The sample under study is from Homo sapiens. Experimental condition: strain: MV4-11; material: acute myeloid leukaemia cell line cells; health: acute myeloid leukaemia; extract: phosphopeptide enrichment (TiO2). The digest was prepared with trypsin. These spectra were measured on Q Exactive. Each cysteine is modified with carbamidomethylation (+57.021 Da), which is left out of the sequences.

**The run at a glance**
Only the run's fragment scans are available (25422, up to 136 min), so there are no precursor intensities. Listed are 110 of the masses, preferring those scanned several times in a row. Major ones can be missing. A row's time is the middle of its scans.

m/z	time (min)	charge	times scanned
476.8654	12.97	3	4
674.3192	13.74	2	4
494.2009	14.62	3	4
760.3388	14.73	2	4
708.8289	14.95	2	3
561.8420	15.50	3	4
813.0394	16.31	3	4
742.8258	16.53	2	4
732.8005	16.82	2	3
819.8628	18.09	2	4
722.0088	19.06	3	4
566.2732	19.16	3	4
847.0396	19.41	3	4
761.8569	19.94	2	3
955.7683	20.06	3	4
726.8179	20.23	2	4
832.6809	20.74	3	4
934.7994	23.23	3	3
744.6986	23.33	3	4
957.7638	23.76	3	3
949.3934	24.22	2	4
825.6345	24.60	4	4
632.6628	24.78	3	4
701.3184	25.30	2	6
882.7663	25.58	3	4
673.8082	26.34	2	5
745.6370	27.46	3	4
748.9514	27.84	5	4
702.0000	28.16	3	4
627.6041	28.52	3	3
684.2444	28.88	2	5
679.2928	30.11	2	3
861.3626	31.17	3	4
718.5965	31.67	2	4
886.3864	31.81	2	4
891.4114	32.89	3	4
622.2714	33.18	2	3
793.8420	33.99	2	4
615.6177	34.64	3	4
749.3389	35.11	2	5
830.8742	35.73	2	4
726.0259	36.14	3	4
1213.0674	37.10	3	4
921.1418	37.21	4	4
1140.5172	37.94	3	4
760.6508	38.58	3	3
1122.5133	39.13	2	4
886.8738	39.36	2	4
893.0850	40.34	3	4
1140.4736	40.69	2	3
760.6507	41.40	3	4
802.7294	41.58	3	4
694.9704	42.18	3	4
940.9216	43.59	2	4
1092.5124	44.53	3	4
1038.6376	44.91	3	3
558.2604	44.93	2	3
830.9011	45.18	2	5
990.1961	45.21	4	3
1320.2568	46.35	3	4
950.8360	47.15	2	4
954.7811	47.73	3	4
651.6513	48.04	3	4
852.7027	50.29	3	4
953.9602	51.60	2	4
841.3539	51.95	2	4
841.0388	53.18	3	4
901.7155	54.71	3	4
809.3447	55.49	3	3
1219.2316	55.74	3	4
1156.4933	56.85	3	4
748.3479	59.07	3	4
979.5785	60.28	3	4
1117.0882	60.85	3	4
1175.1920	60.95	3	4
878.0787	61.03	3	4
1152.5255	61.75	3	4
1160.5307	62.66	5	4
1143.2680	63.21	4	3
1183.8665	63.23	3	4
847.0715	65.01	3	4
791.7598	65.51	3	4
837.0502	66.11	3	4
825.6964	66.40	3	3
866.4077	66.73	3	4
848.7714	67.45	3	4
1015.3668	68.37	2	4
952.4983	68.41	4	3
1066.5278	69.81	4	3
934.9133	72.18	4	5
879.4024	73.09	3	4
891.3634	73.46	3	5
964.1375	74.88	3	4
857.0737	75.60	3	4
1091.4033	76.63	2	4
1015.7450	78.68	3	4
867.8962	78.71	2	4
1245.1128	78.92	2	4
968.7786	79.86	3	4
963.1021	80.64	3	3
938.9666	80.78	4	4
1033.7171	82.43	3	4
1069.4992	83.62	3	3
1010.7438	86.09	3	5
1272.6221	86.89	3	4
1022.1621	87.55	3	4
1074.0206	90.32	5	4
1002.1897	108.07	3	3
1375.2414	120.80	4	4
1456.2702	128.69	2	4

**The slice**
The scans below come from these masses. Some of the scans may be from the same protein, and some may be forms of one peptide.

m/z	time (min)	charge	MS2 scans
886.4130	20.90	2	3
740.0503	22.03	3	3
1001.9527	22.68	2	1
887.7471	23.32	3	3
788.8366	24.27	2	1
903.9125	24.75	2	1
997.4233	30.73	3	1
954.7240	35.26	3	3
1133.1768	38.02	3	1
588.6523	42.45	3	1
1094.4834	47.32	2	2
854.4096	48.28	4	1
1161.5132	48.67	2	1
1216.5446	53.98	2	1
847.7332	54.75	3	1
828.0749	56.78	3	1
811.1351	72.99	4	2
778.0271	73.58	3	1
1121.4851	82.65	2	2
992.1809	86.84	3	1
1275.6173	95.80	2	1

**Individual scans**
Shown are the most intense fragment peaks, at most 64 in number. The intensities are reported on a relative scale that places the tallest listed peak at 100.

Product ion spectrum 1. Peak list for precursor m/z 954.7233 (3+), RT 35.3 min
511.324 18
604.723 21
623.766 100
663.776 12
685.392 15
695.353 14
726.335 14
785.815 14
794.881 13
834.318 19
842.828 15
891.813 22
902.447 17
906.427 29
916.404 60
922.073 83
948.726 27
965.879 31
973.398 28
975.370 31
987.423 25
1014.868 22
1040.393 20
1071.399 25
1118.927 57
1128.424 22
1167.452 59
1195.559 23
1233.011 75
Best candidate: GRLDSS[Phospho]EMDHSENEDYTMSSPLPGK
Certainty: possible, 45%
Lower-ranked matches: GRLDS[Phospho]SEMDHSENEDYTMSSPLPGK, possible, 40%
Same sequence; the site is what is uncertain.
Peak identities, assuming the first: [(511.32, "y5"), (604.72, "b10 2+"), (663.78, "b12-H3PO4 2+"), (685.39, "y7"), (834.32, "b14 2+"), (842.83, "b15-H3PO4 2+"), (891.81, "b15 2+"), (922.07, "precursor-H3PO4 3+"), (948.73, "precursor-H2O 3+"), (973.40, "b9-H3PO4"), (1014.87, "b17-H2O 2+"), (1040.39, "b18-H3PO4 2+"), (1071.40, "b9"), (1167.45, "y20 2+"), (1195.56, "y11")]

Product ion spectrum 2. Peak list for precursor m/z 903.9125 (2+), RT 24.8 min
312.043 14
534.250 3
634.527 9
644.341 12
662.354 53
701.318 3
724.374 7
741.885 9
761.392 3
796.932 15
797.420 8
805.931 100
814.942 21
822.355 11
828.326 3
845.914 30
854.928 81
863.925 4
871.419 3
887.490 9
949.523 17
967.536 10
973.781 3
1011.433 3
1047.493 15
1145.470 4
Best candidate: RGS[Phospho]VSSVS[Phospho]PKPPSSFK
Certainty: unlikely, 20%
Lower-ranked matches: RGSVS[Phospho]SVS[Phospho]PKPPSSFK, unlikely, 15%; RGSVSS[Phospho]VS[Phospho]PKPPSSFK, unlikely, 15%
Same sequence; the site is what is uncertain.
Peak identities, assuming the first: [(644.34, "y6-H2O"), (662.35, "y6"), (822.36, "b8-H3PO4"), (854.93, "precursor-H3PO4 2+"), (887.49, "y8"), (1047.49, "b10-H3PO4"), (1145.47, "b10")]

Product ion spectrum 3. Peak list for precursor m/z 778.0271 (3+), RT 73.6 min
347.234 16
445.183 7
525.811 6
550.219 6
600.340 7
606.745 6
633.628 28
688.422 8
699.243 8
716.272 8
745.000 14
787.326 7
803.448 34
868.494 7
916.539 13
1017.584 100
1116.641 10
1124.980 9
Best candidate: SASSNS[Phospho]AEAGGDTVTLDDILSLK at M+1
Certainty: unlikely, 25%
Lower-ranked matches: S[Phospho]ASSNSAEAGGDTVTLDDILSLK at M+1, unlikely, 20%; SASS[Phospho]NSAEAGGDTVTLDDILSLK at M+1, unlikely, 20%; SAS[Phospho]SNSAEAGGDTVTLDDILSLK at M+1, unlikely, 20%
Same sequence; the site is what is uncertain.
Peak identities, assuming the first: [(347.23, "y3"), (600.34, "y11-H2O 2+"), (688.42, "y6"), (716.27, "b8-H3PO4"), (787.33, "b9-H3PO4"), (803.45, "y7"), (916.54, "y8"), (1017.58, "y9"), (1116.64, "y10")]

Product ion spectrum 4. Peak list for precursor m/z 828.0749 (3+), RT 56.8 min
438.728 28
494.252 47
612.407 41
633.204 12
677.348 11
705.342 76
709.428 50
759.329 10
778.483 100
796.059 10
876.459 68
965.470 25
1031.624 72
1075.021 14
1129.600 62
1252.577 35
Best candidate: HWVAPGGPYSAETPGVPS[Phospho]PIAALK
Certainty: probable, 90%
Peak identities: [(438.73, "y8 2+"), (494.25, "b4"), (612.41, "y6"), (677.35, "a7"), (705.34, "b7"), (778.48, "y8-H3PO4"), (876.46, "y8"), (965.47, "b9"), (1031.62, "y11-H3PO4"), (1129.60, "y11"), (1252.58, "b12")]

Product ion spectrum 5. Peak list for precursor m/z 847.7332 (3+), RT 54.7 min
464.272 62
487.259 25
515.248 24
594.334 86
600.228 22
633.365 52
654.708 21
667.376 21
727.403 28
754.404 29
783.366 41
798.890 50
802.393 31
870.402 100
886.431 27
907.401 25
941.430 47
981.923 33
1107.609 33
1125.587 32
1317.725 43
Best candidate: TDQGILVTNQDACALASSVSS[Phospho]PVK
Certainty: possible, 40%
Lower-ranked matches: TDQGILVTNQDACALASSVS[Phospho]SPVK, unlikely, 20%
Same sequence; the site is what is uncertain.
Peak identities, assuming the first: [(515.25, "b5"), (727.40, "b7"), (783.37, "y7"), (870.40, "y8"), (941.43, "y9")]

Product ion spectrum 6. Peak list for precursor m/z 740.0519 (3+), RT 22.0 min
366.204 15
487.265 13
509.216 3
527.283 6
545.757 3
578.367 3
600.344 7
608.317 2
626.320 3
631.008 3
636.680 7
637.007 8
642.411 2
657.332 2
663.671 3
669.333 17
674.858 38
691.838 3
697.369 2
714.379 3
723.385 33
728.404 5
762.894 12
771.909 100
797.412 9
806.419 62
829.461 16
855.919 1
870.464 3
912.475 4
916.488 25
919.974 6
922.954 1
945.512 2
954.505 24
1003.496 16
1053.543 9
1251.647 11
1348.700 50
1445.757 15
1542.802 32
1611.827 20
Best candidate: VIPAKS[Phospho]PPPPTHSTQLGAPSR
Certainty: confident, 99%
Peak identities: [(487.27, "y5"), (527.28, "y10 2+"), (578.37, "b6-H3PO4"), (600.34, "y6"), (626.32, "y12 2+"), (669.33, "y19 3+"), (674.86, "y13 2+"), (714.38, "y14-H2O 2+"), (723.39, "y14 2+"), (728.40, "y7"), (762.89, "y15-H2O 2+"), (771.91, "y15 2+"), (806.42, "y16-H3PO4 2+"), (829.46, "y8"), (870.46, "b8"), (916.49, "y9"), (954.51, "y19-H3PO4 2+"), (1003.50, "y19 2+"), (1053.54, "y10"), (1251.65, "y12"), (1348.70, "y13"), (1445.76, "y14"), (1542.80, "y15"), (1611.83, "y16-H3PO4")]

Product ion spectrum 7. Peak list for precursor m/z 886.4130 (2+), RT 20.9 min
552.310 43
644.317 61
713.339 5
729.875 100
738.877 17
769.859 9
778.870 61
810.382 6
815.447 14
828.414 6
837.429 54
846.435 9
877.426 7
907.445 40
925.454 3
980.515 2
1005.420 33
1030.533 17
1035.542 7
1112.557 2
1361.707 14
Best candidate: TNPPTQKPPS[Phospho]PPMSGR
Certainty: probable, 90%
Peak identities: [(644.32, "y6"), (713.34, "y7-H3PO4"), (729.88, "y14-H3PO4 2+"), (769.86, "y14-H2O 2+"), (778.87, "y14 2+"), (810.38, "y8-H3PO4"), (837.43, "precursor-H3PO4 2+"), (846.44, "b8-H2O"), (907.45, "y9-H3PO4"), (1005.42, "y9"), (1030.53, "b10-H3PO4"), (1035.54, "y10-H3PO4"), (1361.71, "y13-H3PO4")]

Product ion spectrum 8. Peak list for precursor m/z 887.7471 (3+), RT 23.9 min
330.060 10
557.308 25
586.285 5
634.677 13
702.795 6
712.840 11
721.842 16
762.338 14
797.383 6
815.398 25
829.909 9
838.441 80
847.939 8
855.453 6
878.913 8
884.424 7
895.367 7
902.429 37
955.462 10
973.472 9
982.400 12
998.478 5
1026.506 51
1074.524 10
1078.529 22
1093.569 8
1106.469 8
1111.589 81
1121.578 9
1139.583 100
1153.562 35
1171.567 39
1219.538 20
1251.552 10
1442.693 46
Best candidate: ATAS[Phospho]PRPSSGNIPSSPTASGGGSPTSPR
Certainty: possible, 55%
Lower-ranked matches: AT[Phospho]ASPRPSSGNIPSSPTASGGGSPTSPR, unlikely, 10%; ATASPRPS[Phospho]SGNIPSSPTASGGGSPTSPR, unlikely, 10%; ATASPRPSS[Phospho]GNIPSSPTASGGGSPTSPR, unlikely, 10%
Same sequence; the site is what is uncertain.
Peak identities, assuming the first: [(557.31, "y5"), (586.29, "y13 2+"), (712.84, "y16-H2O 2+"), (721.84, "y16 2+"), (797.38, "y9-H2O"), (815.40, "y9"), (884.42, "y10-H2O"), (902.43, "y10"), (955.46, "y11-H2O"), (973.47, "y11"), (1074.52, "y12"), (1106.47, "b11"), (1121.58, "b12-H3PO4"), (1153.56, "y13-H2O"), (1171.57, "y13"), (1219.54, "b12"), (1442.69, "y16")]

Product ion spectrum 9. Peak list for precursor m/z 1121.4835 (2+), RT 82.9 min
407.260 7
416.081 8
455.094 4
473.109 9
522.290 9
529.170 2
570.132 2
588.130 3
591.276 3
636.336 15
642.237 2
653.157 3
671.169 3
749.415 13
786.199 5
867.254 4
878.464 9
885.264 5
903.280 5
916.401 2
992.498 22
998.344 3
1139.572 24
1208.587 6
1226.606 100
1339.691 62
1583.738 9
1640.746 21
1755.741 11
Best candidate: VDT[Phospho]DGN[Deamidated]GYISFNELNDLFK
Certainty: probable, 90%
Peak identities: [(407.26, "y3"), (522.29, "y4"), (636.34, "y5"), (642.24, "b7-H3PO4"), (749.42, "y6"), (878.46, "y7"), (885.26, "b8-H2O"), (903.28, "b8"), (992.50, "y8"), (998.34, "b9-H2O"), (1139.57, "y9"), (1208.59, "y10-H2O"), (1226.61, "y10"), (1339.69, "y11")]

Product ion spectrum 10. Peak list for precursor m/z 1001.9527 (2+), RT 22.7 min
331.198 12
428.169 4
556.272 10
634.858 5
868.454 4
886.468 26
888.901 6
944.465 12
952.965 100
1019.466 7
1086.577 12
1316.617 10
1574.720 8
Best candidate: KYS[Phospho]EVDDSLPSGGEKPSK
Certainty: probable, 85%
Peak identities: [(331.20, "y3"), (556.27, "internal PSGGEK"), (868.45, "y9-H2O"), (886.47, "y9"), (888.90, "y17-H3PO4 2+"), (952.97, "precursor-H3PO4 2+"), (1019.47, "b9-H3PO4"), (1086.58, "y11"), (1316.62, "y13"), (1574.72, "b15-H3PO4")]

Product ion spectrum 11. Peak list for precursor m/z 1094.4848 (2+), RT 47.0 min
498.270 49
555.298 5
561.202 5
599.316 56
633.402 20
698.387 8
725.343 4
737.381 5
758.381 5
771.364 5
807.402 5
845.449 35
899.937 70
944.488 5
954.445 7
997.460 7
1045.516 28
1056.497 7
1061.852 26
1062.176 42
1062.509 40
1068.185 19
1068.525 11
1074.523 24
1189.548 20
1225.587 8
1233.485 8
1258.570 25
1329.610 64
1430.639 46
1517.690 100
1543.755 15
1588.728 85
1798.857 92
Best candidate: YQPLASTAS[Phospho]DNDFVTPEPR
Certainty: confident, 99%
Peak identities: [(498.27, "y4"), (555.30, "b5-H2O"), (599.32, "y5"), (698.39, "y6"), (845.45, "y7"), (899.94, "y17-H3PO4 2+"), (1056.50, "y9-H2O"), (1074.52, "y9"), (1189.55, "y10"), (1258.57, "y11-H3PO4"), (1329.61, "y12-H3PO4"), (1430.64, "y13-H3PO4"), (1517.69, "y14-H3PO4"), (1588.73, "y15-H3PO4"), (1798.86, "y17-H3PO4")]

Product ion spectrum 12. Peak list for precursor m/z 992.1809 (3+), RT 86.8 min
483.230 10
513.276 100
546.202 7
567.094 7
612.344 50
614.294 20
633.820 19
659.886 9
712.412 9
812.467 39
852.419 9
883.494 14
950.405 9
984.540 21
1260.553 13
Best candidate: VGSAADIPINISETDLS[Phospho]LLTATVVPPSGR at M+1
Certainty: possible, 40%
Lower-ranked matches: VGS[Phospho]AADIPINISETDLSLLTATVVPPSGR at M+1, unlikely, 5%; VGSAADIPINIS[Phospho]ETDLSLLTATVVPPSGR at M+1, unlikely, 5%
Same sequence; the site is what is uncertain.
Peak identities, assuming the first: [(513.28, "y5"), (612.34, "y6"), (812.47, "y8"), (883.49, "y9"), (984.54, "y10")]

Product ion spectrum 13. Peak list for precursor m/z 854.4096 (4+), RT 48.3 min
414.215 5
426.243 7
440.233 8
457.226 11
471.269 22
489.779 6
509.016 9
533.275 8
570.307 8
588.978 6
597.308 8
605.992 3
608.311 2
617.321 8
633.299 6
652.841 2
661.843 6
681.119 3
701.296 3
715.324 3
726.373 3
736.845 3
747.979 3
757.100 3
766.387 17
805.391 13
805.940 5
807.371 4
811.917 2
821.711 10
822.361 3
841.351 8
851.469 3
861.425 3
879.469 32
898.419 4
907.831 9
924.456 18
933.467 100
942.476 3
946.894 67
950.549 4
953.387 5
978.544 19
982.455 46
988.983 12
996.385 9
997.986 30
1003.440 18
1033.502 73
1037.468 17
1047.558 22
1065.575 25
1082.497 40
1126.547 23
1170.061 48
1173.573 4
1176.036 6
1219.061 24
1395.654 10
Best candidate: EGRPPATGLVSWAEPEQRPEASVQFGS[Phospho]PQAR
Certainty: probable, 90%
Peak identities: [(440.23, "b4"), (471.27, "y4"), (489.78, "b10 2+"), (597.31, "y6-H3PO4"), (608.31, "b6"), (617.32, "b12-H2O 2+"), (652.84, "b13-H2O 2+"), (661.84, "b13 2+"), (726.37, "b14 2+"), (766.39, "b8"), (805.39, "y14 2+"), (879.47, "b9"), (933.47, "y17-H3PO4 2+"), (950.55, "a10"), (953.39, "y8-NH3"), (978.54, "b10"), (982.46, "y17 2+"), (997.99, "y18-H3PO4 2+"), (1033.50, "y19-H3PO4 2+"), (1047.56, "b11-H2O"), (1065.58, "b11"), (1082.50, "y19 2+"), (1126.55, "y20-H3PO4 2+"), (1170.06, "y21-H3PO4 2+"), (1173.57, "b22 2+"), (1219.06, "y21 2+"), (1395.65, "y25-NH3 2+")]

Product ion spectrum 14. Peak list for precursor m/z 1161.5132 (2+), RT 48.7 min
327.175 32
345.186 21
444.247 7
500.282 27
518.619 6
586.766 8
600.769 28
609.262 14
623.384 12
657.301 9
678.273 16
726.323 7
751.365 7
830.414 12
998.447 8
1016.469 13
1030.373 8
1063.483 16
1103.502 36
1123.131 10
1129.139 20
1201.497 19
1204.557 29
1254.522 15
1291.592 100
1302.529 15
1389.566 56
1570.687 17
Best candidate: SASVVSSDSISTSADNFS[Phospho]PDLR
Certainty: probable, 90%
Peak identities: [(444.25, "b5"), (500.28, "y4"), (830.41, "y7-H3PO4"), (1016.47, "y9-H3PO4"), (1103.50, "b12-H2O"), (1201.50, "y10"), (1204.56, "y11-H3PO4"), (1291.59, "y12-H3PO4"), (1302.53, "y11"), (1389.57, "y12")]

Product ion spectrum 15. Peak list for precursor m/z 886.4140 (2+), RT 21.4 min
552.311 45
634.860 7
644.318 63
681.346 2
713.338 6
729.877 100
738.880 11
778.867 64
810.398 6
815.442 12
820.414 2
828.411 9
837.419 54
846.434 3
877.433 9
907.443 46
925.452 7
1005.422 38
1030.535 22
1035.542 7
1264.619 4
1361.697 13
Same precursor as scan 7. Recurring here: that scan's y6, y9 and y14 2+.
Best candidate: TNPPTQKPPS[Phospho]PPMSGR
Certainty: probable, 90%
Peak identities: [(552.31, "internal PPTQK"), (644.32, "y6"), (681.35, "y13-H3PO4 2+"), (713.34, "y7-H3PO4"), (729.88, "y14-H3PO4 2+"), (778.87, "y14 2+"), (810.40, "y8-H3PO4"), (837.42, "precursor-H3PO4 2+"), (846.43, "b8-H2O"), (907.44, "y9-H3PO4"), (1005.42, "y9"), (1030.54, "b10-H3PO4"), (1035.54, "y10-H3PO4"), (1361.70, "y13-H3PO4")]

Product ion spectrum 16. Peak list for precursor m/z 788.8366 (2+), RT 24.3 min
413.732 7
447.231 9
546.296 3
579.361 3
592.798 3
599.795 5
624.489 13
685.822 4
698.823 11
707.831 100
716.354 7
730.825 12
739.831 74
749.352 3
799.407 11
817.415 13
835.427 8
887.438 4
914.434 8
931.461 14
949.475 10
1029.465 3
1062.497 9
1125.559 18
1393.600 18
Best candidate: LSSEMNTS[Phospho]TVNSAR
Certainty: unlikely, 35%
Lower-ranked matches: LSSEMNT[Phospho]STVNSAR, unlikely, 20%; LSSEMNTST[Phospho]VNSAR, unlikely, 15%; LSS[Phospho]EMNTSTVNSAR, unlikely, 10%
Same sequence; the site is what is uncertain.
Peak identities, assuming the first: [(447.23, "y4"), (546.30, "y5"), (817.42, "y8-H3PO4"), (931.46, "y9-H3PO4"), (1062.50, "y10-H3PO4")]

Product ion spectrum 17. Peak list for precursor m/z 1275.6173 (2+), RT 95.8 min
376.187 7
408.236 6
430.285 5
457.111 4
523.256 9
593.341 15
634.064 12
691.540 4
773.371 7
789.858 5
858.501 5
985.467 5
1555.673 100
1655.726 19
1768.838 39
Best candidate: FDLFFILVDECNEVTDYAIAR
Certainty: probable, 90%
Peak identities: [(376.19, "b3"), (523.26, "b4"), (593.34, "y5"), (1555.67, "y13")]

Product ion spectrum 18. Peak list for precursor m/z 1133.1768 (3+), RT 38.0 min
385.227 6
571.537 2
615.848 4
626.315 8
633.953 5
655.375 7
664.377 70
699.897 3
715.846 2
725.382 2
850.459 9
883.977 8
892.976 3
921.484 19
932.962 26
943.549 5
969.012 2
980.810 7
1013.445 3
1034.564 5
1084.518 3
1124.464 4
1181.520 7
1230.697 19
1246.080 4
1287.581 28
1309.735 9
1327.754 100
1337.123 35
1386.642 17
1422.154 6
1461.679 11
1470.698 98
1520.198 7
Best candidate: GTEAPAVVTEEEDDDEET[Phospho]APPVIAPRPDHTK at M+2
Certainty: likely, 80%
Lower-ranked matches: GTEAPAVVT[Phospho]EEEDDDEETAPPVIAPRPDHTK at M+2, unlikely, 10%
Same sequence; the site is what is uncertain.
Peak identities, assuming the first: [(385.23, "y3"), (615.85, "y11 2+"), (626.32, "b7"), (655.38, "y12-H2O 2+"), (664.38, "y12 2+"), (699.90, "y13 2+"), (725.38, "b8"), (850.46, "y7"), (921.48, "y8"), (1034.56, "y9"), (1084.52, "b11"), (1230.70, "y11"), (1309.74, "y12-H2O"), (1327.75, "y12"), (1461.68, "y26-H2O 2+")]

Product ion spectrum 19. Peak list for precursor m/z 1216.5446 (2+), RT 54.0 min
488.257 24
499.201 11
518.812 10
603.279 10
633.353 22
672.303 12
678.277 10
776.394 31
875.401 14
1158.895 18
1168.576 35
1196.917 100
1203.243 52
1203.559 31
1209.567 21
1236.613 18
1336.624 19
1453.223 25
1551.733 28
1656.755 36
Best candidate: not identified

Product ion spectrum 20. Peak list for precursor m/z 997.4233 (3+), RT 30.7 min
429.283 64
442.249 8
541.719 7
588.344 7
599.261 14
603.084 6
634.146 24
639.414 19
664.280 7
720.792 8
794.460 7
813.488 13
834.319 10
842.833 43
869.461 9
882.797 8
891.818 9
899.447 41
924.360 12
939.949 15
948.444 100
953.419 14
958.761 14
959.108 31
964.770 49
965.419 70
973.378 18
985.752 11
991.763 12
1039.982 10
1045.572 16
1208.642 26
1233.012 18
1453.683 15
Best candidate: GRLDSSEMDHS[Phospho]ENEDYTMSSPLPGKK
Certainty: unlikely, 35%
Lower-ranked matches: GRLDS[Phospho]SEMDHSENEDYTMSSPLPGKK, unlikely, 30%; GRLDSS[Phospho]EMDHSENEDYTMSSPLPGKK, unlikely, 25%
Same sequence; the site is what is uncertain.
Peak identities, assuming the first: [(429.28, "y4"), (442.25, "b4"), (599.26, "b11-H3PO4 2+"), (639.41, "y6"), (720.79, "b13-H3PO4 2+"), (813.49, "y8"), (834.32, "b14 2+"), (842.83, "b15-H3PO4 2+"), (882.80, "b15-H2O 2+"), (891.82, "b15 2+"), (924.36, "b16-H3PO4 2+"), (964.77, "precursor-H3PO4 3+"), (991.76, "precursor-NH3 3+"), (1045.57, "y10"), (1208.64, "y11")]

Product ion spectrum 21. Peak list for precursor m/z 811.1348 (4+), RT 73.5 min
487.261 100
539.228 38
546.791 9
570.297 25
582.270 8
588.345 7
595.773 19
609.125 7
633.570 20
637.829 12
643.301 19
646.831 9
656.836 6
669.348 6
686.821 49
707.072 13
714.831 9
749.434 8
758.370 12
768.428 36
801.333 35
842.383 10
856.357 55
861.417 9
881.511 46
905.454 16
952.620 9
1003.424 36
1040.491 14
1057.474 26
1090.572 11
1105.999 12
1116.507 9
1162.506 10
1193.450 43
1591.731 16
Best candidate: no reliable match

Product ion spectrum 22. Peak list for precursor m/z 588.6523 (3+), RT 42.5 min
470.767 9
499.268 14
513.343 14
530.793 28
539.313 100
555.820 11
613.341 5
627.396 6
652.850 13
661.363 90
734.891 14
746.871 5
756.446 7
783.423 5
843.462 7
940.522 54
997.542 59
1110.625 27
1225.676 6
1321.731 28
Best candidate: PTPFPNLGPSENPLKR
Certainty: confident, 99%
Peak identities: [(470.77, "y8 2+"), (499.27, "y9 2+"), (513.34, "y4"), (555.82, "y10 2+"), (627.40, "y5"), (652.85, "y12-NH3 2+"), (661.36, "y12 2+"), (734.89, "y13 2+"), (756.45, "y6"), (783.42, "y14 2+"), (843.46, "y7"), (940.52, "y8"), (997.54, "y9"), (1110.63, "y10"), (1321.73, "y12")]

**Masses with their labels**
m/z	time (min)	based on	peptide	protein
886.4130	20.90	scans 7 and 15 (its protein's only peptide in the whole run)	TNPPTQKPPS[Phospho]PPMSGR	ABI1 (rests on one peptide)
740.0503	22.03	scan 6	VIPAKS[Phospho]PPPPTHSTQLGAPSR	MEF2D
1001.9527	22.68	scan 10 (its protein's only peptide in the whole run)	KYS[Phospho]EVDDSLPSGGEKPSK	CTDSPL2 (rests on one peptide)
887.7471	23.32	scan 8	ATAS[Phospho]PRPSSGNIPSSPTASGGGSPTSPR (site uncertain)	BIN2
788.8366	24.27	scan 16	LSSEMNTS[Phospho]TVNSAR (site uncertain)	LMNB1
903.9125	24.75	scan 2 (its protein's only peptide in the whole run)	RGS[Phospho]VSSVS[Phospho]PKPPSSFK (only a guess)	DTL, if the peptide is right (rests on one peptide)
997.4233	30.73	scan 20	GRLDSSEMDHS[Phospho]ENEDYTMSSPLPGKK (site uncertain)	PDS5B
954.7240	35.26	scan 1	GRLDSS[Phospho]EMDHSENEDYTMSSPLPGK (site uncertain)	PDS5B
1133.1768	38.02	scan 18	GTEAPAVVTEEEDDDEET[Phospho]APPVIAPRPDHTK at M+2 (site uncertain)	PAK2
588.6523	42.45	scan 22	PTPFPNLGPSENPLKR	IRF3
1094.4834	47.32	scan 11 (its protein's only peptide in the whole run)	YQPLASTAS[Phospho]DNDFVTPEPR	NCAPD2 (rests on one peptide)
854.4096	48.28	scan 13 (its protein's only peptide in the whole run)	EGRPPATGLVSWAEPEQRPEASVQFGS[Phospho]PQAR	C16orf54 (rests on one peptide)
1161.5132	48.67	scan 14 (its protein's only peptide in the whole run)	SASVVSSDSISTSADNFS[Phospho]PDLR	MTMR2 (rests on one peptide)
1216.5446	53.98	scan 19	unassigned	-
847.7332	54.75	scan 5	TDQGILVTNQDACALASSVSS[Phospho]PVK (only a guess)	MGA, if the peptide is right
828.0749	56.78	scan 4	HWVAPGGPYSAETPGVPS[Phospho]PIAALK	IRF2BP1
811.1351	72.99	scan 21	unassigned	-
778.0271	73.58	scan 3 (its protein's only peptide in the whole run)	SASSNS[Phospho]AEAGGDTVTLDDILSLK at M+1 (site uncertain)	TCF20 (rests on one peptide)
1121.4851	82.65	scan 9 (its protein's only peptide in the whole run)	VDT[Phospho]DGN[Deamidated]GYISFNELNDLFK	LCP1 (rests on one peptide)
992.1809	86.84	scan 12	VGSAADIPINISETDLS[Phospho]LLTATVVPPSGR at M+1 (only a guess)	FLNA, if the peptide is right
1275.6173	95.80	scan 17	FDLFFILVDECNEVTDYAIAR	MCM6

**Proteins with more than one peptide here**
- Scans 1 and 20: 2 peptides of Sister chromatid cohesion protein PDS5 homolog B (PDS5B, Q9NTI5). These scans cover residues 1172-1197 of its 1447 residues.